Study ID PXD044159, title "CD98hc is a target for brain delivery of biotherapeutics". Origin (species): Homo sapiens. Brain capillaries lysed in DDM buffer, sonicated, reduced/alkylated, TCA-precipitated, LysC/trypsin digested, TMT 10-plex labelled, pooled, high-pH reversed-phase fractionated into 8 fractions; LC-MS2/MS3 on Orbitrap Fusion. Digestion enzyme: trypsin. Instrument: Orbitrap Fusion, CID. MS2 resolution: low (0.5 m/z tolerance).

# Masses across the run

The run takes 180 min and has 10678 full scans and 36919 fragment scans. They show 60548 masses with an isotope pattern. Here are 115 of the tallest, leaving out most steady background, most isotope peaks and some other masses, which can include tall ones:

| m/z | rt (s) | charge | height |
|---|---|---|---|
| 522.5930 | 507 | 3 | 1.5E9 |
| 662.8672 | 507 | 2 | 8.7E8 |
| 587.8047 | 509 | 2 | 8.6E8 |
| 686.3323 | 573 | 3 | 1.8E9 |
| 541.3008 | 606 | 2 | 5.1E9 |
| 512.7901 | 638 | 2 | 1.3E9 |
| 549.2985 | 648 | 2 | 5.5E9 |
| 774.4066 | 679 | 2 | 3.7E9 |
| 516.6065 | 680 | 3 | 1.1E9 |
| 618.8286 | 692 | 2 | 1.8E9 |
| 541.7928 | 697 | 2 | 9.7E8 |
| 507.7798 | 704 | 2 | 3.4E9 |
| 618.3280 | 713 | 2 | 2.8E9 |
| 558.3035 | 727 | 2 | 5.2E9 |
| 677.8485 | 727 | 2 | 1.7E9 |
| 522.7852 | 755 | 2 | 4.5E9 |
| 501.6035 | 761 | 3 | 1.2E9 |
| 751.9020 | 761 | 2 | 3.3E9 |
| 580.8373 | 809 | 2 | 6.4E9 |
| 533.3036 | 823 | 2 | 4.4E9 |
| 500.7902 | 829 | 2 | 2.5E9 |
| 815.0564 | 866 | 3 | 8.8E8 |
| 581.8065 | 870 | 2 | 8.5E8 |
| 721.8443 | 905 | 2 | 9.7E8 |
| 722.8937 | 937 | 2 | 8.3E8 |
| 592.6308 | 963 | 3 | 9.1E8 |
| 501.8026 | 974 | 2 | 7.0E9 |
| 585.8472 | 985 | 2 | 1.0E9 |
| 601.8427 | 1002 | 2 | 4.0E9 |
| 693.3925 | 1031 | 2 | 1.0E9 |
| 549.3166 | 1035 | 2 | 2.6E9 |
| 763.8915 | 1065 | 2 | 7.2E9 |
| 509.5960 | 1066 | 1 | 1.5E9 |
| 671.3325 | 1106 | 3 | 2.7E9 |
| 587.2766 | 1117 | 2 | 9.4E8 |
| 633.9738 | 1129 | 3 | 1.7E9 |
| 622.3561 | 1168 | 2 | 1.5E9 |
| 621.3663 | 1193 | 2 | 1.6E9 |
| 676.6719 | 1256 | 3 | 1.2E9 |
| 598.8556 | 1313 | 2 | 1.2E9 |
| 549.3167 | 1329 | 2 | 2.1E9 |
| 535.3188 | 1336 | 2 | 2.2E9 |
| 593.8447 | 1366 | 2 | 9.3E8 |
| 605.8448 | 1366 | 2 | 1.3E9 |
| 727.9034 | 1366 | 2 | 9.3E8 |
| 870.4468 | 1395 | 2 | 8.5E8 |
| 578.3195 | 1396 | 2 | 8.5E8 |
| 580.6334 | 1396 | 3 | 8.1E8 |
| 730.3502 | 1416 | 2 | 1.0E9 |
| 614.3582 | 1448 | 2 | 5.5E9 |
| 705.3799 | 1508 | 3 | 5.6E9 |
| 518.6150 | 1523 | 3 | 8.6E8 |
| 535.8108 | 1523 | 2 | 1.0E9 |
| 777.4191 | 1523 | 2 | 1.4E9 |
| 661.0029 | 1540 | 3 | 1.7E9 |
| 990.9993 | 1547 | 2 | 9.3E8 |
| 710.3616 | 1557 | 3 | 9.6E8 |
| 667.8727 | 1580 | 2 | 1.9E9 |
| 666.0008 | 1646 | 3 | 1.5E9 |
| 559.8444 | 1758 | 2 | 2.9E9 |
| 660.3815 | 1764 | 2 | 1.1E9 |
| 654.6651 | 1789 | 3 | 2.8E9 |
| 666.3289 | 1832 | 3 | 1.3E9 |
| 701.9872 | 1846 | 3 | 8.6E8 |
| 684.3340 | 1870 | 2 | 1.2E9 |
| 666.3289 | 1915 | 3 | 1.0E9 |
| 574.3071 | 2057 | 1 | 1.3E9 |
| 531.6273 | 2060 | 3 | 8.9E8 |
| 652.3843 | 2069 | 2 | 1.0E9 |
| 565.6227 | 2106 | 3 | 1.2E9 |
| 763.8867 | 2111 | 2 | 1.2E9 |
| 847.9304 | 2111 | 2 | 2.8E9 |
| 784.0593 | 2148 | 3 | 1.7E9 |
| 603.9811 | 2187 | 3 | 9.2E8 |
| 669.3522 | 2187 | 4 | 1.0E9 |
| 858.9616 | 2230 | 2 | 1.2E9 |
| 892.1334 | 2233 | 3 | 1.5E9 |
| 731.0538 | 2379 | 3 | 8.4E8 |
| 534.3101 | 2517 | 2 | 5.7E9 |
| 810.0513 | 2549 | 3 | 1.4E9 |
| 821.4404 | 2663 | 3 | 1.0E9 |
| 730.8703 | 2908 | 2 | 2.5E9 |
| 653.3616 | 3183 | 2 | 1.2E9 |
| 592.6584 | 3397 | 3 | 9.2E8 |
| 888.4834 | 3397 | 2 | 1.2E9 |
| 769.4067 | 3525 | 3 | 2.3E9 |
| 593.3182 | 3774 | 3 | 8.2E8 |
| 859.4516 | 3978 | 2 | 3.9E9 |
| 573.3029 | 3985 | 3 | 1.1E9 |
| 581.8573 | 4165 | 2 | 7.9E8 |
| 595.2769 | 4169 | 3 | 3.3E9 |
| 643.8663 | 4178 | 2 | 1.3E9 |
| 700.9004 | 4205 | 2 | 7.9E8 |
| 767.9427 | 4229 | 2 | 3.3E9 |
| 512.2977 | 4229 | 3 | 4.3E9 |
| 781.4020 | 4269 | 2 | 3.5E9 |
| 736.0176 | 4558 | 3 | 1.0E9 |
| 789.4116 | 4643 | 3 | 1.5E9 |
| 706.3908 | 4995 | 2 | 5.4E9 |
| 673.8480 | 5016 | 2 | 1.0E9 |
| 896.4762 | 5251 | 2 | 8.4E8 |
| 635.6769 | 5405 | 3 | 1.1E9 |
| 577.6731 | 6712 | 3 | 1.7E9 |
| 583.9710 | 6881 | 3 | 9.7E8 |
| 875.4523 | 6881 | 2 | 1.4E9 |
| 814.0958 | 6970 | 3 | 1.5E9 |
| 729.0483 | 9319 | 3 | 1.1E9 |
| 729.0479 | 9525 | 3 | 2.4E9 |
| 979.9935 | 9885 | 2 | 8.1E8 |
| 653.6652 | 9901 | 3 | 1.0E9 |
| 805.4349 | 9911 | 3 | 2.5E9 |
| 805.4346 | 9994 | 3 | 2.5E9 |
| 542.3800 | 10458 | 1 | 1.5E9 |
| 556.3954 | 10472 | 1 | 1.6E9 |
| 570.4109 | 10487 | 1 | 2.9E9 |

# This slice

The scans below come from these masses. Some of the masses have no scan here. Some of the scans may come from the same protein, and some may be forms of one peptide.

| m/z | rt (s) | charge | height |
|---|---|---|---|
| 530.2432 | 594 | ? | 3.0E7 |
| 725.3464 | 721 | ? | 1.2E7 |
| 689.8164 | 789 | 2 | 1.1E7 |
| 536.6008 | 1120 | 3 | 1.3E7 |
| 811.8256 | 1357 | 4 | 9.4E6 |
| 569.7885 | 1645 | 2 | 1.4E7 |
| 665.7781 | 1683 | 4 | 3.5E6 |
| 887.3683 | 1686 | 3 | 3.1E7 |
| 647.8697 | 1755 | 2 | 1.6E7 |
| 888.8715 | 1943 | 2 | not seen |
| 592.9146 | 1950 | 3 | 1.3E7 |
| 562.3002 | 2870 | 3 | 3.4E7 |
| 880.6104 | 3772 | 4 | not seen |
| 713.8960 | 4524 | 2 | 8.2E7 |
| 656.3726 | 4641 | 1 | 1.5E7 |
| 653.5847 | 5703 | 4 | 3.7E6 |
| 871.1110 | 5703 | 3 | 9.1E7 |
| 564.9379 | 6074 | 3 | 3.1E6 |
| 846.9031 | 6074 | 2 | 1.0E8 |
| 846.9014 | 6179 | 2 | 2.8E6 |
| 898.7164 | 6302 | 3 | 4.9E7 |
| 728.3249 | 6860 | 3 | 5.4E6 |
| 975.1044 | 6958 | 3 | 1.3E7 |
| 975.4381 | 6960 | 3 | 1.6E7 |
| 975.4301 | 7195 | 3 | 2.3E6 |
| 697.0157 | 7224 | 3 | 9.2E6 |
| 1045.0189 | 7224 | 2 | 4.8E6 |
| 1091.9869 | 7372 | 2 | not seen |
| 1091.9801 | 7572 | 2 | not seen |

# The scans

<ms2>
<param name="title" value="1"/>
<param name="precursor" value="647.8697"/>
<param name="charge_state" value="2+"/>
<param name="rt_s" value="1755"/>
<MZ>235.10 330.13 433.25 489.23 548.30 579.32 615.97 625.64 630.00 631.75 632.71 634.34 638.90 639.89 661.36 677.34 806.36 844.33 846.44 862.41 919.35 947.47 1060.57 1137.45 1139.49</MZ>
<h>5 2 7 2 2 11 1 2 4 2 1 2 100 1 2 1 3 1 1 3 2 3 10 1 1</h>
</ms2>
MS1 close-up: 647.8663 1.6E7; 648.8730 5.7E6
Assigned peaks:
  433.25 y2+
  548.30 y3+
  661.36 y4+
  947.47 y7+
  1060.57 y8+
  579.32 y9++
  235.10 b2+
  634.34 b6+
  862.41 b8+
  330.13 b3-H2O+
  638.90 p-H2O++
Putative IDs:
#1 HPITNAIDGK[+229.1629] - very high
Source protein: Laminin subunit alpha-2 (LAMA2, P24043)

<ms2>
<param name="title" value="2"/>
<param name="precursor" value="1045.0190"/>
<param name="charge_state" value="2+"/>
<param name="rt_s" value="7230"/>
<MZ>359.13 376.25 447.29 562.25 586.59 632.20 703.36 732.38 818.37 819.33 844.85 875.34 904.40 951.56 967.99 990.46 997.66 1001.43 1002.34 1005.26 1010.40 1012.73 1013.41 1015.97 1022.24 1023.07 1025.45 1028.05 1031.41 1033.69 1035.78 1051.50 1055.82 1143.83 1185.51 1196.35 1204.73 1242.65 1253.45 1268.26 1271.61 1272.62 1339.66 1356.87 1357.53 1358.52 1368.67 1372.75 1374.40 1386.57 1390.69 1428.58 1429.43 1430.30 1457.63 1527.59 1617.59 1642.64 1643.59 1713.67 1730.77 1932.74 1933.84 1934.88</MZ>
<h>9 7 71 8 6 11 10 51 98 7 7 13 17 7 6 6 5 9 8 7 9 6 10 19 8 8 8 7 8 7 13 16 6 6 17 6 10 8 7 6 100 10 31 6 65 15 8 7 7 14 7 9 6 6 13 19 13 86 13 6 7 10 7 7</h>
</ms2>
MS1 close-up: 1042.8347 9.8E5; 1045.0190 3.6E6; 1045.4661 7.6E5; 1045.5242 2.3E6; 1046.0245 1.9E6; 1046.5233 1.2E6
Assigned peaks:
  376.25 y1+
  447.29 y2+
  562.25 y3+
  732.38 y5+
  904.40 y7+
  1051.50 y8+
  1271.61 y10+
  1386.57 y11+
  1457.63 y12+
  1617.59 y13+
  1730.77 y14+
  359.13 b1+
  632.20 b3+
  703.36 b4+
  818.37 b5+
  875.34 b6+
  1185.51 b8+
  1242.65 b9+
  1357.53 b10+
  1428.58 b11+
  1527.59 b12+
  1642.64 b13+
  1713.67 b14+
  1253.45 y10-H2O+
  1368.67 y11-H2O+
  1339.66 b10-H2O+
  1010.40 a7+
  1035.78 p-H2O++
  819.33 b5+ isotope
  1272.62 y10+ isotope
  1358.52 b10+ isotope
  1429.43 b11+ isotope
  1643.59 b13+ isotope
Putative IDs:
#1 [+229.1629]-ELC[+57.0215]ADGYFGDAVDAK[+229.1629] - very high
Source protein: Laminin subunit alpha-2 (LAMA2, P24043)

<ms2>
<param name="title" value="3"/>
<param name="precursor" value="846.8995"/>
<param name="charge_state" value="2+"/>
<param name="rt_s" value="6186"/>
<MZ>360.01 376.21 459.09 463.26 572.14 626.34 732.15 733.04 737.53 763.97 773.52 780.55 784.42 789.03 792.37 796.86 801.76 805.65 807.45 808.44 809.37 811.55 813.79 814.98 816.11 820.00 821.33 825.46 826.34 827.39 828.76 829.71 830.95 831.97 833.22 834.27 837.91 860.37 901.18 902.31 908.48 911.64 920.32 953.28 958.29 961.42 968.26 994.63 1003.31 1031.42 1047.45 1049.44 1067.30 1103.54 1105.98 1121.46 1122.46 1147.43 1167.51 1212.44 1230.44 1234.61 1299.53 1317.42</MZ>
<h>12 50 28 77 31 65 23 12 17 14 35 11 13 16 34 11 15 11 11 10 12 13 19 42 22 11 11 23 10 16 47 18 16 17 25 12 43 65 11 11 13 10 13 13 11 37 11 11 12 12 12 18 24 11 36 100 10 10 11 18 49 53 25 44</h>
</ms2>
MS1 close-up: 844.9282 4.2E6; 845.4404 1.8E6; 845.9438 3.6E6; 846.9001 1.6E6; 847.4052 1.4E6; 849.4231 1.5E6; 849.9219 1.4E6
Assigned peaks:
  376.21 y1+
  463.26 y2+
  626.34 y3+
  773.52 y4+
  860.37 y5+
  961.42 y6+
  1121.46 y7+
  1234.61 y8+
  360.01 b3+
  459.09 b4+
  572.14 b5+
  732.15 b6+
  833.22 b7+
  920.32 b8+
  1067.30 b9+
  1230.44 b10+
  1317.42 b11+
  902.31 b8-H2O+
  1049.44 b9-H2O+
  1212.44 b10-H2O+
  1299.53 b11-H2O+
  837.91 p-H2O++
  733.04 b6+ isotope
  834.27 b7+ isotope
  1122.46 y7+ isotope
Putative IDs:
#1 DDEVIC[+57.0215]TSFYSK[+229.1629] - very high
Source protein: Laminin subunit alpha-2 (LAMA2, P24043)

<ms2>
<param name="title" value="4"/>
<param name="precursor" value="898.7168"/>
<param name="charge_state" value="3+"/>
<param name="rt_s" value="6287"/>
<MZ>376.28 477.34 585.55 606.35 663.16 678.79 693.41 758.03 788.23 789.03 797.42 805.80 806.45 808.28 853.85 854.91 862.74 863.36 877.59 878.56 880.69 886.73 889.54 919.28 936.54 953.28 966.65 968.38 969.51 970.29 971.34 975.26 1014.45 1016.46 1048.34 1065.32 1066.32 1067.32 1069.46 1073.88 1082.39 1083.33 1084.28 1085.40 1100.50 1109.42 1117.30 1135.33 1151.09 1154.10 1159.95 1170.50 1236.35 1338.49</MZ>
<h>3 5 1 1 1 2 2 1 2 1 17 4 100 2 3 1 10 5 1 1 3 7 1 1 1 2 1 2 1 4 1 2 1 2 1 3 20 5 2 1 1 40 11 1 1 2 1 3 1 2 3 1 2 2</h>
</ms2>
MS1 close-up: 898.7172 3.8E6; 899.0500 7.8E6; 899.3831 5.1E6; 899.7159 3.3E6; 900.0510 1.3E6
Assigned peaks:
  376.28 y1+
  477.34 y2+
  808.28 y5+
  968.38 y6+
  806.45 y13++
  862.74 y14++
  970.29 b7+
  1083.33 b8+
  1109.42 b19++
  1159.95 b20++
  797.42 y13-H2O++
  853.85 y14-H2O++
  1065.32 b8-H2O+
  1066.32 b8-NH3+
  969.51 y6+ isotope
  971.34 b7+ isotope
  1067.32 b8-NH3+ isotope
  1084.28 b8+ isotope
Putative IDs:
#1 C[+57.0215]NLC[+57.0215]DC[+57.0215]FLPGTDATTC[+57.0215]DSETK[+229.1629] - very high
Source protein: Laminin subunit alpha-2 (LAMA2, P24043)

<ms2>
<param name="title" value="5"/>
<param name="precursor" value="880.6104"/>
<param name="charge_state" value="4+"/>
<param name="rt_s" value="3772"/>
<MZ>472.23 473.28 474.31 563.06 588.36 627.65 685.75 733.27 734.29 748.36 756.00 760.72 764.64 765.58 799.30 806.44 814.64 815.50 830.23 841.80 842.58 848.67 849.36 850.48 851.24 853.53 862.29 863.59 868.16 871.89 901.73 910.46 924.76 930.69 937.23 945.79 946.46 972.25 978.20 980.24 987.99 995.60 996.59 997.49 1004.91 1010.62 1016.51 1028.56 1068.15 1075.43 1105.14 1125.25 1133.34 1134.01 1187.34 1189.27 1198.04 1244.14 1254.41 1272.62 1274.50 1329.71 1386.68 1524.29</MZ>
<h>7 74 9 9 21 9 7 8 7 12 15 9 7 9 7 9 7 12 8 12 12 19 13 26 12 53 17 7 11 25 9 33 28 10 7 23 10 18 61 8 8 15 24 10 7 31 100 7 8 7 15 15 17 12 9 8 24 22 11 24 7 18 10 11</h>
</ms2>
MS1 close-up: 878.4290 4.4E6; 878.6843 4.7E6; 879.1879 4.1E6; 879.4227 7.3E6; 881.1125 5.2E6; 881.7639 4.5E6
Assigned peaks:
  473.28 y2+
  588.36 y3+
  748.36 y4+
  862.29 y5+
  685.75 y10++
  910.46 y13++
  945.79 y14++
  996.59 y15++
  1105.14 y17++
  1133.34 y18++
  1198.04 y19++
  799.30 y19+++
  1254.41 b10+
  627.65 b10++
  764.64 b13++
  815.50 b14++
  930.69 b16++
  995.60 b17++
  1075.43 b18++
  1187.34 b20++
  1244.14 b21++
  1272.62 b22++
  1329.71 b23++
  1386.68 b24++
  924.76 b24+++
  978.20 b25+++
  1524.29 b26++
  1016.51 b26+++
  980.24 b8-NH3+
  806.44 b14-H2O++
  841.80 y20+++ or b15-H2O++
  1125.25 b9+ or y18-NH3++
  474.31 y2+ isotope
Putative IDs:
#1 C[+57.0215]AHGYFNFQEGGC[+57.0215]TAC[+57.0215]EC[+57.0215]SHLGNNC[+57.0215]DPK[+229.1629] - very high
Source protein: Laminin subunit alpha-2 (LAMA2, P24043)

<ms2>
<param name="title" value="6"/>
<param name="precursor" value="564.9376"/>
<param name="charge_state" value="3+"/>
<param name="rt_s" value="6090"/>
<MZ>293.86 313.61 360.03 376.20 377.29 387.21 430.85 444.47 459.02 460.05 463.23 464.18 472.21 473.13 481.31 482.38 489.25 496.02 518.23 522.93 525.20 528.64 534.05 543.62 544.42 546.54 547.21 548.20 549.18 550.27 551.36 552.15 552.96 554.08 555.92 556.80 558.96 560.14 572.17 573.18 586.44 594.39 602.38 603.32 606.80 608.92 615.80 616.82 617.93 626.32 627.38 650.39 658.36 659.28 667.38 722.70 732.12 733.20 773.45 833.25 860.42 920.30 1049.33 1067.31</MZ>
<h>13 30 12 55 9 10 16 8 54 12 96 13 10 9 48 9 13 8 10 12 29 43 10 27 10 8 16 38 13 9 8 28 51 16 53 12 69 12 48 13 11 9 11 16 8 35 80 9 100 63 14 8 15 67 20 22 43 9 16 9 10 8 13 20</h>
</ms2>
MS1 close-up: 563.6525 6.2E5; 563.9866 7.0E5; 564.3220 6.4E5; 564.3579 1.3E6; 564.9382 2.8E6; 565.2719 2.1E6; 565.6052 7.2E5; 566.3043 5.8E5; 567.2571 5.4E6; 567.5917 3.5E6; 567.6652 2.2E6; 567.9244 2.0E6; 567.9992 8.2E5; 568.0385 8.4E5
The same neutral mass as scan 3, at another charge, but 2 min earlier. Shared peaks include that scan's b7+, b8+, b9+, y1+, y2+, y3+, y4+ and y5+.
Assigned peaks:
  376.20 y1+
  463.23 y2+
  626.32 y3+
  313.61 y3++
  773.45 y4+
  387.21 y4++
  860.42 y5+
  430.85 y5++
  481.31 y6++
  617.93 y8++
  667.38 y9++
  360.03 b3+
  459.02 b4+
  572.17 b5+
  833.25 b7+
  920.30 b8+
  1067.31 b9+
  534.05 b9++
  615.80 b10++
  659.28 b11++
  1049.33 b9-H2O+
  525.20 b9-H2O++
  606.80 b10-H2O++
  650.39 b11-H2O++
  732.12 b6+ or y10++
  558.96 p-H2O+++
  377.29 y1+ isotope
  460.05 b4+ isotope
  464.18 y2+ isotope
  573.18 b5+ isotope
  627.38 y3+ isotope
Putative IDs:
#1 DDEVIC[+57.0215]TSFYSK[+229.1629] - very high
Source protein: Laminin subunit alpha-2 (LAMA2, P24043)

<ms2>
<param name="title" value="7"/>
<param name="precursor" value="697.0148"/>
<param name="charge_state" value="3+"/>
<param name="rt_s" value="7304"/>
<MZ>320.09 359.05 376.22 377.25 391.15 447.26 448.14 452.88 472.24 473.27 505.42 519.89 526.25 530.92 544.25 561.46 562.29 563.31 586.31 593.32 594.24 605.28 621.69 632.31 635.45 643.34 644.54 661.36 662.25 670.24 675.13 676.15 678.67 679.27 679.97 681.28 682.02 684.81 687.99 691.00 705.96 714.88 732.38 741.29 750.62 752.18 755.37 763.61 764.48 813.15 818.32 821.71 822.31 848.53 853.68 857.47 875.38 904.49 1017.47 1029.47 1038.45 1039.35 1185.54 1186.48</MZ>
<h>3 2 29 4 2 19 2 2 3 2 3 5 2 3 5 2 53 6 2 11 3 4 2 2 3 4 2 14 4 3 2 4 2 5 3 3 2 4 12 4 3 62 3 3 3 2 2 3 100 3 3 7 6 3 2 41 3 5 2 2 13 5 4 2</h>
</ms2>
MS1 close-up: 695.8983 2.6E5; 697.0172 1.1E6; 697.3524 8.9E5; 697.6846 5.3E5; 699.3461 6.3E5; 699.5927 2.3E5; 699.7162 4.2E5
The same neutral mass as scan 2, in a different charge state. Recurring here: that scan's b5+, b6+, b8+, y1+, y2+, y3+, y5+ and y7+.
Assigned peaks:
  376.22 y1+
  447.26 y2+
  562.29 y3+
  661.36 y4+
  732.38 y5+
  904.49 y7+
  452.88 y7++
  526.25 y8++
  472.24 b2+
  632.31 b3+
  818.32 b5+
  875.38 b6+
  1038.45 b7+
  1185.54 b8+
  593.32 b8++
  679.27 b10++
  714.88 b11++
  764.48 b12++
  857.47 b14++
  544.25 y3-H2O+
  643.34 y4-H2O+
  377.25 y1+ isotope
  448.14 y2+ isotope
  563.31 y3+ isotope
  644.54 y4-H2O+ isotope
  662.25 y4+ isotope
  1039.35 b7+ isotope
  1186.48 b8+ isotope
Putative IDs:
#1 [+229.1629]-ELC[+57.0215]ADGYFGDAVDAK[+229.1629] - very high
Source protein: Laminin subunit alpha-2 (LAMA2, P24043)

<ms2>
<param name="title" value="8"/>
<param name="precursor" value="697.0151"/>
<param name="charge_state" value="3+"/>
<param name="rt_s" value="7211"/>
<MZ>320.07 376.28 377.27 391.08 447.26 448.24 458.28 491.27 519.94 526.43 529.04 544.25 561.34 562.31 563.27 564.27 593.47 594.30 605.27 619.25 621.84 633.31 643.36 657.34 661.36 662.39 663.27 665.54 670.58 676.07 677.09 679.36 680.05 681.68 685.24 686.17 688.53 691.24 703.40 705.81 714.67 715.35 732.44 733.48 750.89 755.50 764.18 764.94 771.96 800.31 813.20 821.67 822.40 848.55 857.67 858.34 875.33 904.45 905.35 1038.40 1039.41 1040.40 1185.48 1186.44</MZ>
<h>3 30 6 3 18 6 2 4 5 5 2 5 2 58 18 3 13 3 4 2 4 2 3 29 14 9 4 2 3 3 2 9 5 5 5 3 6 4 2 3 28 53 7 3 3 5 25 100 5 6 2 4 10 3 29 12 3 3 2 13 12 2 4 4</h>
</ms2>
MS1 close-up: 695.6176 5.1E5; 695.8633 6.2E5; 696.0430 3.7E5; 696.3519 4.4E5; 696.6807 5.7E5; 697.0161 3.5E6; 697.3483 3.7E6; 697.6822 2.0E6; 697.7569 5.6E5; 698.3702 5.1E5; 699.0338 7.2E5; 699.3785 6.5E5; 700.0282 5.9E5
Same neutral mass as scan 2, in a different charge state and at about the same time. Recurring here: scan 2's b4+, b6+, b8+, y1+, y2+, y3+, y5+ and y7+.
Assigned peaks:
  376.28 y1+
  447.26 y2+
  562.31 y3+
  661.36 y4+
  732.44 y5+
  904.45 y7+
  526.43 y8++
  703.40 b4+
  875.33 b6+
  1038.40 b7+
  1185.48 b8+
  593.47 b8++
  621.84 b9++
  679.36 b10++
  714.67 b11++
  764.18 b12++
  643.36 y4-H2O+
  858.34 b6-NH3+
  857.67 b14++ or y14-NH3++
  377.27 y1+ isotope
  448.24 y2+ isotope
  563.27 y3+ isotope
  733.48 y5+ isotope
Putative IDs:
#1 [+229.1629]-ELC[+57.0215]ADGYFGDAVDAK[+229.1629] - very high
Source protein: Laminin subunit alpha-2 (LAMA2, P24043)

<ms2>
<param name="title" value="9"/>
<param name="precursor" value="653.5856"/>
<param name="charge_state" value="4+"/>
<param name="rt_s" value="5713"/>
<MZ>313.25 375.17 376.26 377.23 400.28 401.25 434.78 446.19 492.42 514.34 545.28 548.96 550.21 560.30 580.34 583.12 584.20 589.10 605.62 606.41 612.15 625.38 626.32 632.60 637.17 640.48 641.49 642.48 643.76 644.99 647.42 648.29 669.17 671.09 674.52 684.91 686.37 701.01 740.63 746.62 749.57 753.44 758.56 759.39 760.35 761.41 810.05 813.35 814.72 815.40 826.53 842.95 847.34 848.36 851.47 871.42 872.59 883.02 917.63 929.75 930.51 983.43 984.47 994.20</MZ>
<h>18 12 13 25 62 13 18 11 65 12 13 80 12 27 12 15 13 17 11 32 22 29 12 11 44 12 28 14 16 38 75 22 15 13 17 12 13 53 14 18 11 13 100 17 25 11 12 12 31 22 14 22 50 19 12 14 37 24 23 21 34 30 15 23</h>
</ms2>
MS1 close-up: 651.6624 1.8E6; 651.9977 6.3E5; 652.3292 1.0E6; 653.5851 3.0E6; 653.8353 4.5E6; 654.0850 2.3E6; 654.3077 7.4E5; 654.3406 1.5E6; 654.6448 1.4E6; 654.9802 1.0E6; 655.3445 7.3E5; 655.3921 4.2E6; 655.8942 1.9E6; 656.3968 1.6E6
Assigned peaks:
  375.17 y3+
  446.19 y4+
  560.30 y5+
  647.42 y6+
  760.35 y7+
  847.34 y8+
  701.01 y13++
  758.56 y14++
  814.72 y15++
  872.59 y16++
  994.20 y18++
  400.28 b2+
  625.38 b4+
  753.44 b5+
  492.42 b7++
  548.96 b8++
  606.41 b9++
  826.53 b13++
  883.02 b14++
  851.47 b6-NH3+
  917.63 b15-H2O++
  401.25 b2+ isotope
  626.32 b4+ isotope
  648.29 y6+ isotope
  761.41 y7+ isotope
  848.36 y8+ isotope
Putative IDs:
#1 [+229.1629]-VAPQQDDLDSPQQISISNAEAR - very high
Source protein: Laminin subunit alpha-2 (LAMA2, P24043)

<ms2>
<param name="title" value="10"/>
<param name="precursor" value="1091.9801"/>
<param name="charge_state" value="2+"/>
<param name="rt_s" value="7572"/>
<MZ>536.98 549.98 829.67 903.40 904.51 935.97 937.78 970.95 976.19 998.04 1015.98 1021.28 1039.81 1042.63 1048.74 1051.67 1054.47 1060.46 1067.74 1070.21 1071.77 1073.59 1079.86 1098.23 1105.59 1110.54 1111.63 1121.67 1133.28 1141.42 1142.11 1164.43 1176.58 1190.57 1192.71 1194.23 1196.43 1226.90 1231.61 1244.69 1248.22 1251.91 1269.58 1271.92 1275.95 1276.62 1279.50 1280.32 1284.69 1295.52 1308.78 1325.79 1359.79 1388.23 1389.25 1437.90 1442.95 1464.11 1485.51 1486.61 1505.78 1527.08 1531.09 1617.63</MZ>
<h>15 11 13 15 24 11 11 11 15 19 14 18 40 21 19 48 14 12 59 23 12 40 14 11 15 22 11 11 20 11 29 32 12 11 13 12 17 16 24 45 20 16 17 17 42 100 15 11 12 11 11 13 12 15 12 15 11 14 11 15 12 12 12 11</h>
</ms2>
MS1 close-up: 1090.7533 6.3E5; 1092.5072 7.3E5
Assigned peaks:
  904.51 y7+
  1051.67 y8+
  1271.92 y10+
  1617.63 y13+
  1279.50 b10+
  1280.32 b10+ isotope
Putative IDs:
#1 YC[+57.0215]ELC[+57.0215]ADGYFGDAVDAK[+229.1629] - very low
Source protein: Laminin subunit alpha-2 (LAMA2, P24043), if the peptide is right

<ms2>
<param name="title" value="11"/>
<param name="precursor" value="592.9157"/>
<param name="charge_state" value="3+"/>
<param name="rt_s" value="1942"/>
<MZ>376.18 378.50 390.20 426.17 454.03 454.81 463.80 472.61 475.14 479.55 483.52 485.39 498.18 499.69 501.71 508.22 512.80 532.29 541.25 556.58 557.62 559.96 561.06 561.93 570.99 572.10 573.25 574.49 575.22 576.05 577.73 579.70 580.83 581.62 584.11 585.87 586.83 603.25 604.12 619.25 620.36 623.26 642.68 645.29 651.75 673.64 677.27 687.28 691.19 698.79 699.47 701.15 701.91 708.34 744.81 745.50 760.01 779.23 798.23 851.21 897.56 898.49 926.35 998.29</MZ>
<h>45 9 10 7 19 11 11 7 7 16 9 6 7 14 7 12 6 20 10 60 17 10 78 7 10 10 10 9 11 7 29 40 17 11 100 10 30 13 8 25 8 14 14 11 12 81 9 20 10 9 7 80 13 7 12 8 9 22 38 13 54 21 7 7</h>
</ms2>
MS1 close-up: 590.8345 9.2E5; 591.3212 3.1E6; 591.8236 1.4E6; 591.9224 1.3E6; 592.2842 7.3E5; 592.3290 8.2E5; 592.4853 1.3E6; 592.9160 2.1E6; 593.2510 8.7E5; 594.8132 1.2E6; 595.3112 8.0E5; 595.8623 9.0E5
Assigned peaks:
  376.18 y3+
  475.14 y4+
  532.29 y5+
  619.25 y6+
  779.23 y7+
  390.20 y7++
  926.35 y8+
  463.80 y8++
  691.19 b4+
  851.21 b5+
  998.29 b6+
  499.69 b6++
  579.70 b7++
  623.26 b8++
  651.75 b9++
  701.15 b10++
  744.81 b11++
  586.83 p-H2O+++
  620.36 y6+ isotope
Putative IDs:
#1 [+229.1629]-GC[+57.0215]DEC[+57.0215]FC[+57.0215]SGVSNR - very high
Source protein: Laminin subunit alpha-2 (LAMA2, P24043)

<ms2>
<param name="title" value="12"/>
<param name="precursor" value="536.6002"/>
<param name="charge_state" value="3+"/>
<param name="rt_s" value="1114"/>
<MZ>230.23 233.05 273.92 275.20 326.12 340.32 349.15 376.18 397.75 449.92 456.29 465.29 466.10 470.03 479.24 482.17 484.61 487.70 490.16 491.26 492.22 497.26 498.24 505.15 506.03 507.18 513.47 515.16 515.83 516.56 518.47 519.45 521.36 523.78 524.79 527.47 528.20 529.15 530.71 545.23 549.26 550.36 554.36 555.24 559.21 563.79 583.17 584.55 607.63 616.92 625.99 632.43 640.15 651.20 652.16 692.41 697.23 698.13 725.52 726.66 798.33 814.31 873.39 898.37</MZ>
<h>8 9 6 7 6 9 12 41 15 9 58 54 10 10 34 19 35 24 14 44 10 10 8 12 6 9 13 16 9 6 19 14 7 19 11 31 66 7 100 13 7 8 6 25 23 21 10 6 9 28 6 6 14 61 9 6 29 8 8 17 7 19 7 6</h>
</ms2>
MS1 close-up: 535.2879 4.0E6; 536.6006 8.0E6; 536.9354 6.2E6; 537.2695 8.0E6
Assigned peaks:
  376.18 y1+
  491.26 y2+
  651.20 y3+
  326.12 y3++
  814.31 y4+
  456.29 y5++
  484.61 y6++
  513.47 y7++
  563.79 y8++
  632.43 y9++
  482.17 b2+
  583.17 b3+
  640.15 b4+
  697.23 b5+
  349.15 b5++
  397.75 b6++
  479.24 b7++
  559.21 b8++
  616.92 b9++
  340.32 b5-H2O++
  550.36 b8-H2O++
  555.24 a3+
  530.71 p-H2O+++
  492.22 y2+ isotope
  652.16 y3+ isotope
  698.13 b5+ isotope
Putative IDs:
#1 [+229.1629]-DHTGGPYC[+57.0215]DK[+229.1629] - very high
Source protein: Laminin subunit alpha-2 (LAMA2, P24043)

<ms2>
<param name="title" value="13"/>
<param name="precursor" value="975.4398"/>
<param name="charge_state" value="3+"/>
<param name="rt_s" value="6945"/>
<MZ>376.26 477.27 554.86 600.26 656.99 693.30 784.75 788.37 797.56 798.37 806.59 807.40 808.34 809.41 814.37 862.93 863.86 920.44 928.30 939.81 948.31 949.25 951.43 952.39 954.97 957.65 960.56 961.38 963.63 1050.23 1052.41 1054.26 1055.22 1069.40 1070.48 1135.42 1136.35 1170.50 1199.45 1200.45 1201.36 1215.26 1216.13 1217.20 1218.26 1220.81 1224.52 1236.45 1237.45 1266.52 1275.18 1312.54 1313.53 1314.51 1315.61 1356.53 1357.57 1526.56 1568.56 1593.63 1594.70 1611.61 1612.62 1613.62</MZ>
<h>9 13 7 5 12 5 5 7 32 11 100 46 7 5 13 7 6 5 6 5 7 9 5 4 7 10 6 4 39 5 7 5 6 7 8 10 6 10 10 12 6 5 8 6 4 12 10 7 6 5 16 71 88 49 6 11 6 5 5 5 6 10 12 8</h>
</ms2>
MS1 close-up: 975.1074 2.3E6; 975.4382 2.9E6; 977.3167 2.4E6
Assigned peaks:
  376.26 y1+
  477.27 y2+
  693.30 y4+
  1069.40 y7+
  1170.50 y8+
  1356.53 y10+
  1611.61 y13+
  806.59 y13++
  862.93 y14++
  1199.45 b7+
  1312.54 b8+
  656.99 b8++
  951.43 y6-NH3+
  1593.63 y13-H2O+
  1594.70 y13-NH3+
  797.56 y13-H2O++
  1357.57 y10+ isotope
  1612.62 y13+ isotope
Putative IDs:
#1 [+229.1629]-C[+57.0215]NLC[+57.0215]DC[+57.0215]FLPGTDATTC[+57.0215]DSETK[+229.1629] as its M+1 isotope - low
#2 [+229.1629]-C[+57.0215]N[+0.9840]LC[+57.0215]DC[+57.0215]FLPGTDATTC[+57.0215]DSETK[+229.1629] - very low
The 1 Da shift has two readings: isotope or deamidation.
Source protein: Laminin subunit alpha-2 (LAMA2, P24043)

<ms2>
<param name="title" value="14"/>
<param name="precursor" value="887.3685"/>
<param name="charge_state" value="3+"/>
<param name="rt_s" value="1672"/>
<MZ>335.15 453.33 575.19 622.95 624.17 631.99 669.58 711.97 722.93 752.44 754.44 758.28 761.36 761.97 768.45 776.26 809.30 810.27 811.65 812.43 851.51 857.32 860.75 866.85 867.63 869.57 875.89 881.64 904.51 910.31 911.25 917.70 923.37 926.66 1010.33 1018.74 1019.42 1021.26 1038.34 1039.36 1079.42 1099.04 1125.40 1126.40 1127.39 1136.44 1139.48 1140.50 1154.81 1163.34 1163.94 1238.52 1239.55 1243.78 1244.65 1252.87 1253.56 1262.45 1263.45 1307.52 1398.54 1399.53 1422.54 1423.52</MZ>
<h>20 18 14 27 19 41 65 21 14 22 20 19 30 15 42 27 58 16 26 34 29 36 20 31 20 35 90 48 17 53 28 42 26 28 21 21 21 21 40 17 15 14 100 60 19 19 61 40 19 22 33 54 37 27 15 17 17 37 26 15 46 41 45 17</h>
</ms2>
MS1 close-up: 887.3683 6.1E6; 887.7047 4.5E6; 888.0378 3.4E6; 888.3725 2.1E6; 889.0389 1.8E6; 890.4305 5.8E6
Assigned peaks:
  335.15 y2+
  624.17 y4+
  809.30 y6+
  910.31 y7+
  1038.34 y8+
  1125.40 y9+
  1262.45 y10+
  631.99 y10++
  1422.54 y11+
  711.97 y11++
  761.36 y12++
  869.57 y14++
  1079.42 y19++
  1136.44 y20++
  575.19 b3+
  776.26 b6+
  923.37 b7+
  1010.33 b8+
  1139.48 b9+
  1238.52 b10+
  1398.54 b11+
  768.45 b12++
  875.89 b14++
  926.66 b15++
  1019.42 b17++
  1099.04 b18++
  1163.94 b19++
  1243.78 b20++
  1021.26 y8-NH3+
  758.28 b6-H2O+
  866.85 b14-H2O++
  752.44 y12-H2O++ or y5+
  881.64 p-H2O+++
  810.27 y6+ isotope
  911.25 y7+ isotope
  1039.36 y8+ isotope
  1126.40 y9+ isotope
  1140.50 b9+ isotope
  1239.55 b10+ isotope
  1263.45 y10+ isotope
  1399.53 b11+ isotope
  1423.52 y11+ isotope
Putative IDs:
#1 [+229.1629]-C[+57.0215]NAGGSFSEVC[+57.0215]HSQTGQC[+57.0215]EC[+57.0215]R - very high
Source protein: Laminin subunit alpha-2 (LAMA2, P24043)

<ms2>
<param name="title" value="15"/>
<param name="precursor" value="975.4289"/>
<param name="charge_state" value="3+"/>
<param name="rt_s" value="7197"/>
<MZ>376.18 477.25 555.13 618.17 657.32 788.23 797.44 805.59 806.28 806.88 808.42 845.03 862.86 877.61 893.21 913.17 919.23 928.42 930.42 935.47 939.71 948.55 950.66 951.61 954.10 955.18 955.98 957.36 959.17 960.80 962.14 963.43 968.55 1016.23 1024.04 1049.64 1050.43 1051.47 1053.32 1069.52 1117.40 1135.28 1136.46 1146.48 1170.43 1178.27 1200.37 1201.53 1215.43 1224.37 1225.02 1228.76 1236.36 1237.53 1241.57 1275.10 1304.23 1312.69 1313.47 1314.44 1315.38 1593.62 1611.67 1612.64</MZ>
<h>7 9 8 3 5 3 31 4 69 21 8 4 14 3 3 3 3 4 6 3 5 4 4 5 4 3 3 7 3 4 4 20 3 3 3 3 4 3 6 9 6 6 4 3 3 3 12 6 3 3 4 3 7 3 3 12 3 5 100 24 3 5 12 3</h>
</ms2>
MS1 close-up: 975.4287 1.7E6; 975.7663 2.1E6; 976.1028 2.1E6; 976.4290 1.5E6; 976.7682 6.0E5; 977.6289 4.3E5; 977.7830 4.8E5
Against scan 4, this peptide measures about 230.14 Da heavier. The peaks in common include scan 4's y1+, y2+, y5+, y13++ and y14++. Moved by the same mass, divided by the ion's charge: scan 4's b7+ to 1200.37, b8+ to 1313.47, b20++ to 1275.10.
Assigned peaks:
  376.18 y1+
  477.25 y2+
  808.42 y5+
  1069.52 y7+
  1170.43 y8+
  1241.57 y9+
  1611.67 y13+
  806.28 y13++
  862.86 y14++
  618.17 b3+
  893.21 b5+
  1053.32 b6+
  1200.37 b7+
  1313.47 b8+
  1275.10 b20++
  1593.62 y13-H2O+
  797.44 y13-H2O++
  1215.43 b19-H2O++
  1314.44 b8+ isotope
  1612.64 y13+ isotope
Putative IDs:
#1 [+229.1629]-C[+57.0215]N[+0.9840]LC[+57.0215]DC[+57.0215]FLPGTDATTC[+57.0215]DSETK[+229.1629] - high
Source protein: Laminin subunit alpha-2 (LAMA2, P24043)

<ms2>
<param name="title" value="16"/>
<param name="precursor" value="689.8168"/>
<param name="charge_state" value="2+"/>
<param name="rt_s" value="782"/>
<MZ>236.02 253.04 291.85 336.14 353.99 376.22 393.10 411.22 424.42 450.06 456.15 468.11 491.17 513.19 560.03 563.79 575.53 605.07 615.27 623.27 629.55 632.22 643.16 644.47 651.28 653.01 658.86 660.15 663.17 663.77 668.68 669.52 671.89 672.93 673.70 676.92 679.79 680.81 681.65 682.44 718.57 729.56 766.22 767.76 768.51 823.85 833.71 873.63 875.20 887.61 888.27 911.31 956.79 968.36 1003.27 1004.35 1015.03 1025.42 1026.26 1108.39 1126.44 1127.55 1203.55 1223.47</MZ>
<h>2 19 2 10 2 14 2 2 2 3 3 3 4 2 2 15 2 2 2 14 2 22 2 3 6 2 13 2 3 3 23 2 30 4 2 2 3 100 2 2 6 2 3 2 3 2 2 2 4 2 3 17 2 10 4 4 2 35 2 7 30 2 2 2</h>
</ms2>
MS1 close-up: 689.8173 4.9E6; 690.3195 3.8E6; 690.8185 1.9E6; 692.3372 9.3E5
Compared with scan 12, this peptide measures about 229.16 Da lighter. Recurring here: scan 12's y1+, y2+, y3+, y5++, y7++, y8++ and y9++. Shifted by that mass: scan 12's b2+ to 253.04, b3+ to 353.99, b5+ to 468.11.
Assigned peaks:
  376.22 y1+
  491.17 y2+
  651.28 y3+
  911.31 y5+
  456.15 y5++
  968.36 y6+
  1025.42 y7+
  513.19 y7++
  1126.44 y8+
  563.79 y8++
  632.22 y9++
  253.04 b2+
  353.99 b3+
  468.11 b5+
  888.27 b8+
  1003.27 b9+
  1108.39 y8-H2O+
  623.27 y9-H2O++
  336.14 b3-H2O+
  393.10 b4-H2O+
  450.06 b5-H2O+
  680.81 p-H2O++
  1026.26 y7+ isotope
  1127.55 y8+ isotope
Putative IDs:
#1 DHTGGPYC[+57.0215]DK[+229.1629] - very high
Source protein: Laminin subunit alpha-2 (LAMA2, P24043)

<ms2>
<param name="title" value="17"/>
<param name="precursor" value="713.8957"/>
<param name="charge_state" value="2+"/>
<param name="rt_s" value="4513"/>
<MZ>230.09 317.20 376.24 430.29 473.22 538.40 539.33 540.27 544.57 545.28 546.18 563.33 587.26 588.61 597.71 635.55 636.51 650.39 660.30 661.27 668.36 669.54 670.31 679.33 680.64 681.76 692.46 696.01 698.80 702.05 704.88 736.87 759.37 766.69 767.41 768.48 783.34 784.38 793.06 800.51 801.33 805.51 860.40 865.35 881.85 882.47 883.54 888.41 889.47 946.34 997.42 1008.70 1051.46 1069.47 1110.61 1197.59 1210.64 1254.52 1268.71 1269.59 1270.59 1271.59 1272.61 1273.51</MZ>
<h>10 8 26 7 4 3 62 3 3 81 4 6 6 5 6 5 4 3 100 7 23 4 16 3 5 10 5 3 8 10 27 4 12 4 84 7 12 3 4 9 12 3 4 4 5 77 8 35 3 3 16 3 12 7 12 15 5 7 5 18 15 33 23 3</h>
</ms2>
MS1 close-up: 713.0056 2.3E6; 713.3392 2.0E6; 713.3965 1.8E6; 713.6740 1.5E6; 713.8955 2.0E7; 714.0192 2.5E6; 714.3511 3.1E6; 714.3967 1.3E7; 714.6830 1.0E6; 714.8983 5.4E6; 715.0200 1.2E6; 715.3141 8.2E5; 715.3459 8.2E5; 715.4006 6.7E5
Assigned peaks:
  376.24 y1+
  539.33 y2+
  668.36 y3+
  767.41 y4+
  882.47 y5+
  997.42 y6+
  1110.61 y7+
  317.20 b1+
  430.29 b2+
  545.28 b3+
  660.30 b4+
  759.37 b5+
  888.41 b6+
  1051.46 b7+
  650.39 y3-H2O+
  865.35 y5-NH3+
  860.40 a6+
  704.88 p-H2O++
  540.27 y2+ isotope
  546.18 b3+ isotope
  661.27 b4+ isotope
  669.54 y3+ isotope
  768.48 y4+ isotope
  883.54 y5+ isotope
  889.47 b6+ isotope
Putative IDs:
#1 [+229.1629]-SLDDVEYK[+229.1629] - very high
Source protein: Laminin subunit alpha-2 (LAMA2, P24043)

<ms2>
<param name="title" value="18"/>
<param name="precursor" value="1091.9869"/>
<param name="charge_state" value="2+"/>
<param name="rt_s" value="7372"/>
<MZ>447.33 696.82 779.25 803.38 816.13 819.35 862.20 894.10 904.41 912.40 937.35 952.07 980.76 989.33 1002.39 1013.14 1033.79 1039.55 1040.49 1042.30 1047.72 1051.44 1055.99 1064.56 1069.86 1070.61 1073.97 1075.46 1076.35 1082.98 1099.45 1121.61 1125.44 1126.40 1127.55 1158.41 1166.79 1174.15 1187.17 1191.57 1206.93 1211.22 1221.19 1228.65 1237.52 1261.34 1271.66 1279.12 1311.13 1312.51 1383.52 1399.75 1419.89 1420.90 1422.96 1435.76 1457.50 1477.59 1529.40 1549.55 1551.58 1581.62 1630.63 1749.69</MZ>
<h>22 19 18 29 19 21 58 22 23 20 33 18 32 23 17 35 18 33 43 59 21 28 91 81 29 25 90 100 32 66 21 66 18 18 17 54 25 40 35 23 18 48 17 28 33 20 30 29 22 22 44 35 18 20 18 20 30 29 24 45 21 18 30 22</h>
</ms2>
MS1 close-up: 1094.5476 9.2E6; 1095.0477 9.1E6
Assigned peaks:
  447.33 y2+
  904.41 y7+
  1051.44 y8+
  1271.66 y10+
  1457.50 y12+
  912.40 b7+
  779.25 b6-H2O+
  1261.34 b10-H2O+
  1082.98 p-H2O++
Putative IDs:
#1 YC[+57.0215]ELC[+57.0215]ADGYFGDAVDAK[+229.1629] - low
Source protein: Laminin subunit alpha-2 (LAMA2, P24043), if the peptide is right

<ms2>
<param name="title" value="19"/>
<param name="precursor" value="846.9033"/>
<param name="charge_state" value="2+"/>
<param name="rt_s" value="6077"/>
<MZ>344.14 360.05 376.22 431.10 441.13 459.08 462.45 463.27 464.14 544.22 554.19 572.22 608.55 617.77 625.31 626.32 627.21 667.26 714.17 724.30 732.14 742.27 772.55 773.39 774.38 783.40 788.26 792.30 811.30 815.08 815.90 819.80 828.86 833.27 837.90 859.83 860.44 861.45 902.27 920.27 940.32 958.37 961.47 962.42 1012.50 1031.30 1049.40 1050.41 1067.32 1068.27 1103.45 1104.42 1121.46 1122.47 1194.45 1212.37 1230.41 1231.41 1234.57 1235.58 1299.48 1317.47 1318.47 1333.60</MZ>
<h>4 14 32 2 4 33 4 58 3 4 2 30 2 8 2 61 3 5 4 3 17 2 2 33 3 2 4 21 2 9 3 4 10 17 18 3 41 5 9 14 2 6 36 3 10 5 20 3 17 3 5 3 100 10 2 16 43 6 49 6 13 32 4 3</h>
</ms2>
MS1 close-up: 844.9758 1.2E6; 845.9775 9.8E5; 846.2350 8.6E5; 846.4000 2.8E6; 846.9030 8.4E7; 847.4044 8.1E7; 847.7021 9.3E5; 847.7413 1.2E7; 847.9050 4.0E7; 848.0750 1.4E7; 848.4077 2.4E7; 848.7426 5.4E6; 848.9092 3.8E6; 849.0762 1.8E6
Same neutral mass as scan 6, in a different charge state and at about the same time. The peaks in common include scan 6's b9+, y1+, y2+, y3+, y4+, y5+, y8++ and y9++.
Assigned peaks:
  376.22 y1+
  463.27 y2+
  626.32 y3+
  773.39 y4+
  860.44 y5+
  961.47 y6+
  1121.46 y7+
  1234.57 y8+
  617.77 y8++
  1333.60 y9+
  667.26 y9++
  360.05 b3+
  459.08 b4+
  572.22 b5+
  732.14 b6+
  833.27 b7+
  920.27 b8+
  1067.32 b9+
  1230.41 b10+
  1317.47 b11+
  1103.45 y7-H2O+
  441.13 b4-H2O+
  554.19 b5-H2O+
  714.17 b6-H2O+
  902.27 b8-H2O+
  1049.40 b9-H2O+
  1212.37 b10-H2O+
  1299.48 b11-H2O+
  431.10 a4+
  544.22 a5+
  837.90 p-H2O++
  464.14 y2+ isotope
  627.21 y3+ isotope
  774.38 y4+ isotope
  861.45 y5+ isotope
  962.42 y6+ isotope
  1050.41 b9-H2O+ isotope
  1068.27 b9+ isotope
  1122.47 y7+ isotope
  1231.41 b10+ isotope
  1235.58 y8+ isotope
  1318.47 b11+ isotope
Putative IDs:
#1 DDEVIC[+57.0215]TSFYSK[+229.1629] - very high
Source protein: Laminin subunit alpha-2 (LAMA2, P24043)

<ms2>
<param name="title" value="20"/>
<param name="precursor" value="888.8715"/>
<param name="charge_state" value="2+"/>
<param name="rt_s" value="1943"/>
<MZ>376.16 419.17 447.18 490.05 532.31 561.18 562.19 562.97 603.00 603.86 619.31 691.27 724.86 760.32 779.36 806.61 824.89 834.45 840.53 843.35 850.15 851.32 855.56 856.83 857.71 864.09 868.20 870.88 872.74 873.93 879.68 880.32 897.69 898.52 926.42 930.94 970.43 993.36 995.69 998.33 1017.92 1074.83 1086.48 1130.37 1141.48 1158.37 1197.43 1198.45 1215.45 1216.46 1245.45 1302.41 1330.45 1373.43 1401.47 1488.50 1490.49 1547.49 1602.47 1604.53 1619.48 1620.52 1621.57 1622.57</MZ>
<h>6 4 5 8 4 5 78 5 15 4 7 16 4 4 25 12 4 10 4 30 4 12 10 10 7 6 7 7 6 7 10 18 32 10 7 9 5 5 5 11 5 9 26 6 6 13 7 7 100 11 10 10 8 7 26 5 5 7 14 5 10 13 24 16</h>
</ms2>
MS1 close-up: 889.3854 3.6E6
The same neutral mass as scan 11, in a different charge state and at about the same time. Shared peaks include that scan's b4+, b5+, b6+, y3+, y5+, y6+, y7+ and y8+.
Assigned peaks:
  376.16 y3+
  532.31 y5+
  619.31 y6+
  779.36 y7+
  926.42 y8+
  1086.48 y9+
  1215.45 y10+
  1330.45 y11+
  1490.49 y12+
  447.18 b2+
  562.19 b3+
  691.27 b4+
  851.32 b5+
  998.33 b6+
  1158.37 b7+
  1245.45 b8+
  1302.41 b9+
  1401.47 b10+
  1488.50 b11+
  1602.47 b12+
  1197.43 y10-H2O+
  419.17 a2+
  970.43 a6+
  1130.37 a7+
  1373.43 a10+
  879.68 p-H2O++
  1216.46 y10+ isotope
Putative IDs:
#1 [+229.1629]-GC[+57.0215]DEC[+57.0215]FC[+57.0215]SGVSNR - very high
Source protein: Laminin subunit alpha-2 (LAMA2, P24043)

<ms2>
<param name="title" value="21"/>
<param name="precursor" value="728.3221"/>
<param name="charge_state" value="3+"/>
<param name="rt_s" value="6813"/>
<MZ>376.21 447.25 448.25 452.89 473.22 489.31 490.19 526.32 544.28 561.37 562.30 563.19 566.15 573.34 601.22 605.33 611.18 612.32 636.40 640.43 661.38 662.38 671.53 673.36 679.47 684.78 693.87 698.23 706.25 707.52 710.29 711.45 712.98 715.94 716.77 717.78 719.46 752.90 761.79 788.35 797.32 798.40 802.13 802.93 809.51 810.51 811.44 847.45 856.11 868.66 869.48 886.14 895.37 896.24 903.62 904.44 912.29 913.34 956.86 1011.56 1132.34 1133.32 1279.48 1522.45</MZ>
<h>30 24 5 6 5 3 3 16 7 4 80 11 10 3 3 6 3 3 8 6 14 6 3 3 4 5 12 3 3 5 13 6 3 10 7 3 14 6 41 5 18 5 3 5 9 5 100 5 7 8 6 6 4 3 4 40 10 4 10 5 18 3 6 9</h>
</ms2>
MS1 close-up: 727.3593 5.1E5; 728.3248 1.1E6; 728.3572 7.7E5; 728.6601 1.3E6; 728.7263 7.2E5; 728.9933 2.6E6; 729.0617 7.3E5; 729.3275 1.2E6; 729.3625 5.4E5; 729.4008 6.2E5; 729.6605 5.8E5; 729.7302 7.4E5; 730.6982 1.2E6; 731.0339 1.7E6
Relative to scan 8, the neutral mass is about 93.92 Da heavier. The peaks in common include that scan's y1+, y2+, y3+, y4+, y7+ and y8++. Moved by the same mass, divided by the ion's charge: scan 8's b4+ to 797.32 (b6+ here), b7+ to 1132.34 (b9+ here), b8+ to 1279.48 (b10+ here), b8++ to 640.43 (b10++ here), b11++ to 761.79 (b13++ here).
Assigned peaks:
  376.21 y1+
  447.25 y2+
  562.30 y3+
  661.38 y4+
  847.45 y6+
  904.44 y7+
  452.89 y7++
  526.32 y8++
  636.40 y10++
  693.87 y11++
  809.51 y13++
  566.15 b4+
  797.32 b6+
  912.29 b7+
  1132.34 b9+
  1279.48 b10+
  640.43 b10++
  1522.45 b13+
  761.79 b13++
  811.44 b14++
  868.66 b15++
  544.28 y3-H2O+
  684.78 y11-H2O++
  698.23 a5+
  448.25 y2+ isotope
  563.19 y3+ isotope
  662.38 y4+ isotope
  798.40 b6+ isotope
  913.34 b7+ isotope
  1133.32 b9+ isotope
Putative IDs:
#1 YC[+57.0215]ELC[+57.0215]ADGYFGDAVDAK[+229.1629] - very high
Source protein: Laminin subunit alpha-2 (LAMA2, P24043)

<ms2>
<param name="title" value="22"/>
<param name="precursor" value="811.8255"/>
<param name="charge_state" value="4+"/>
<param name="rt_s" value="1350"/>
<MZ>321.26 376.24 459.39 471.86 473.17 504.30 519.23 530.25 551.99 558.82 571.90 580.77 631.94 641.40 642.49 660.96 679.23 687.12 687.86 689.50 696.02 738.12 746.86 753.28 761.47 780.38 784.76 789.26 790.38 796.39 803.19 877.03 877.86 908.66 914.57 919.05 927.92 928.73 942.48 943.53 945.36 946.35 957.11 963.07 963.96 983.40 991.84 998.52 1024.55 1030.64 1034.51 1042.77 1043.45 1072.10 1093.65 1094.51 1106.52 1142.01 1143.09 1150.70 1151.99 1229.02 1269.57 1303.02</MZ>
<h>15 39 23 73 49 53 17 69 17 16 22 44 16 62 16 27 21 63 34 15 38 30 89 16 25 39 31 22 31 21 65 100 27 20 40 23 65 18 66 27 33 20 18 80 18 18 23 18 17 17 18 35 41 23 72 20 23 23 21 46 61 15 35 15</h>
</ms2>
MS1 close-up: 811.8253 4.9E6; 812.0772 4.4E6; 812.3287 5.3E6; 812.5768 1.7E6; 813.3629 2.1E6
Assigned peaks:
  376.24 y1+
  504.30 y2+
  641.40 y3+
  321.26 y3++
  942.48 y6+
  471.86 y6++
  551.99 y7++
  631.94 y8++
  753.28 y10++
  877.03 y12++
  963.07 y14++
  1042.77 y15++
  1093.65 y16++
  1150.70 y17++
  519.23 b2+
  679.23 b3+
  945.36 b5+
  473.17 b5++
  530.25 b6++
  580.77 b7++
  660.96 b8++
  689.50 b9++
  746.86 b10++
  790.38 b11++
  927.92 b13++
  991.84 b14++
  1072.10 b15++
  1151.99 b16++
  1229.02 b18++
  914.57 b20+++
  957.11 b21+++
  696.02 y9++ or y15+++
  642.49 y3+ isotope
  943.53 y6+ isotope
  946.35 b5+ isotope
Putative IDs:
#1 [+229.1629]-C[+57.0215]EC[+57.0215]EHNTC[+57.0215]GDSC[+57.0215]DQC[+57.0215]C[+57.0215]PGFHQK[+229.1629] - very high
Source protein: Laminin subunit alpha-2 (LAMA2, P24043)

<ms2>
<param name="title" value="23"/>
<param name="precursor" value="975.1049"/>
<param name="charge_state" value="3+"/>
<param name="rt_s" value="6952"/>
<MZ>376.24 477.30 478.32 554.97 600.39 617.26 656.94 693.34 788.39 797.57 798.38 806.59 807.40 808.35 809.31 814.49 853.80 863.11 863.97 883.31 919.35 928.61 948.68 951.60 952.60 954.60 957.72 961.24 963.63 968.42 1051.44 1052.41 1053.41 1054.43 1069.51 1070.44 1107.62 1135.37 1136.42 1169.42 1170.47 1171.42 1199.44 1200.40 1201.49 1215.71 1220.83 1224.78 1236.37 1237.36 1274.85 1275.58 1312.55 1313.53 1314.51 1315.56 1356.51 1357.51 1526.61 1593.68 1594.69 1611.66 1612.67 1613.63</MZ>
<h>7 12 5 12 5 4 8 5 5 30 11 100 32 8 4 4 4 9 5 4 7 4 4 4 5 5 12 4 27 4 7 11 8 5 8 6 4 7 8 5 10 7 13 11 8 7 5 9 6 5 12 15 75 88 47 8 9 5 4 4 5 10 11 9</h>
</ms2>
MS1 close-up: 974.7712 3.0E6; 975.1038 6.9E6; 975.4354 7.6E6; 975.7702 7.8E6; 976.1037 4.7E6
Compared with scan 4, this peptide measures about 229.16 Da heavier. Recurring here: that scan's y1+, y2+, y5+, y6+, y13++ and y14++. Moved by the same mass, divided by the ion's charge: scan 4's b7+ to 1199.44, b8+ to 1312.55, b20++ to 1274.85.
Assigned peaks:
  376.24 y1+
  477.30 y2+
  693.34 y4+
  808.35 y5+
  968.42 y6+
  1069.51 y7+
  1170.47 y8+
  1356.51 y10+
  1611.66 y13+
  806.59 y13++
  863.11 y14++
  617.26 b3+
  1052.41 b6+
  1199.44 b7+
  1312.55 b8+
  1274.85 b20++
  1051.44 y7-H2O+
  1593.68 y13-H2O+
  1594.69 y13-NH3+
  797.57 y13-H2O++
  478.32 y2+ isotope
  809.31 y5+ isotope
  1053.41 b6+ isotope
  1070.44 y7+ isotope
  1200.40 b7+ isotope
  1357.51 y10+ isotope
  1612.67 y13+ isotope
Putative IDs:
#1 [+229.1629]-C[+57.0215]NLC[+57.0215]DC[+57.0215]FLPGTDATTC[+57.0215]DSETK[+229.1629] - very high
Source protein: Laminin subunit alpha-2 (LAMA2, P24043)

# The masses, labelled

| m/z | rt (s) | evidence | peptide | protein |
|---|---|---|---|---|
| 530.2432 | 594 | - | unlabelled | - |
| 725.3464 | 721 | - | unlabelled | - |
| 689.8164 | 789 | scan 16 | DHTGGPYC[+57.0215]DK[+229.1629] | LAMA2 |
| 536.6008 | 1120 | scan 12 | [+229.1629]-DHTGGPYC[+57.0215]DK[+229.1629] | LAMA2 |
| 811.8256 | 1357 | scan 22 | [+229.1629]-C[+57.0215]EC[+57.0215]EHNTC[+57.0215]GDSC[+57.0215]DQC[+57.0215]C[+57.0215]PGFHQK[+229.1629] | LAMA2 |
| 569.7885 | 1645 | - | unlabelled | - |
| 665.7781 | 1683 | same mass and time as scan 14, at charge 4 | [+229.1629]-C[+57.0215]NAGGSFSEVC[+57.0215]HSQTGQC[+57.0215]EC[+57.0215]R | LAMA2 |
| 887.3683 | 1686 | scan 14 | [+229.1629]-C[+57.0215]NAGGSFSEVC[+57.0215]HSQTGQC[+57.0215]EC[+57.0215]R | LAMA2 |
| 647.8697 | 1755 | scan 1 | HPITNAIDGK[+229.1629] | LAMA2 |
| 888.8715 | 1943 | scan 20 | [+229.1629]-GC[+57.0215]DEC[+57.0215]FC[+57.0215]SGVSNR | LAMA2 |
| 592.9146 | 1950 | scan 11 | [+229.1629]-GC[+57.0215]DEC[+57.0215]FC[+57.0215]SGVSNR | LAMA2 |
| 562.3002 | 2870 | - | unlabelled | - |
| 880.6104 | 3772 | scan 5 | C[+57.0215]AHGYFNFQEGGC[+57.0215]TAC[+57.0215]EC[+57.0215]SHLGNNC[+57.0215]DPK[+229.1629] | LAMA2 |
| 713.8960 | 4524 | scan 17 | [+229.1629]-SLDDVEYK[+229.1629] | LAMA2 |
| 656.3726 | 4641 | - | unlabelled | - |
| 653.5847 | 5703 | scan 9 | [+229.1629]-VAPQQDDLDSPQQISISNAEAR | LAMA2 |
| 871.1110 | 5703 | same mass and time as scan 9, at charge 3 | [+229.1629]-VAPQQDDLDSPQQISISNAEAR | LAMA2 |
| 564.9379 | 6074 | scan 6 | DDEVIC[+57.0215]TSFYSK[+229.1629] | LAMA2 |
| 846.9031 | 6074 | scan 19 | DDEVIC[+57.0215]TSFYSK[+229.1629] | LAMA2 |
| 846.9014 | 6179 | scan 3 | DDEVIC[+57.0215]TSFYSK[+229.1629] | LAMA2 |
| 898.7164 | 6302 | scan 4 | C[+57.0215]NLC[+57.0215]DC[+57.0215]FLPGTDATTC[+57.0215]DSETK[+229.1629] | LAMA2 |
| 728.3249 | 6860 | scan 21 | YC[+57.0215]ELC[+57.0215]ADGYFGDAVDAK[+229.1629] | LAMA2 |
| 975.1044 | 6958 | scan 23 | [+229.1629]-C[+57.0215]NLC[+57.0215]DC[+57.0215]FLPGTDATTC[+57.0215]DSETK[+229.1629] | LAMA2 |
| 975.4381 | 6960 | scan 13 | [+229.1629]-C[+57.0215]NLC[+57.0215]DC[+57.0215]FLPGTDATTC[+57.0215]DSETK[+229.1629] as its M+1 isotope (uncertain) | LAMA2 |
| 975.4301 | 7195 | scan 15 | [+229.1629]-C[+57.0215]N[+0.9840]LC[+57.0215]DC[+57.0215]FLPGTDATTC[+57.0215]DSETK[+229.1629] | LAMA2 |
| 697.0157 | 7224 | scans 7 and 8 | [+229.1629]-ELC[+57.0215]ADGYFGDAVDAK[+229.1629] | LAMA2 |
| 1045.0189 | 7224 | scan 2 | [+229.1629]-ELC[+57.0215]ADGYFGDAVDAK[+229.1629] | LAMA2 |
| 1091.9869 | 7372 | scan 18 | YC[+57.0215]ELC[+57.0215]ADGYFGDAVDAK[+229.1629] (only a guess) | LAMA2, if the peptide is right |
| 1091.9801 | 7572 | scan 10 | YC[+57.0215]ELC[+57.0215]ADGYFGDAVDAK[+229.1629] (only a guess) | LAMA2, if the peptide is right |

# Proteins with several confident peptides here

- Scans 1, 2, 3, 4, 5, 6, 7, 8, 9, 11, 12, 13, 14, 15, 16, 17, 19, 20, 21, 22 and 23: 12 peptides of Laminin subunit alpha-2 (LAMA2, P24043). These scans cover residues 97-106, 157-164, 194-205, 307-328, 514-526, 554-575, 778-787, 897-913, 920-940, 999-1026 and 1103-1123 of its 3122 residues. Scans 10 and 18 may belong here too.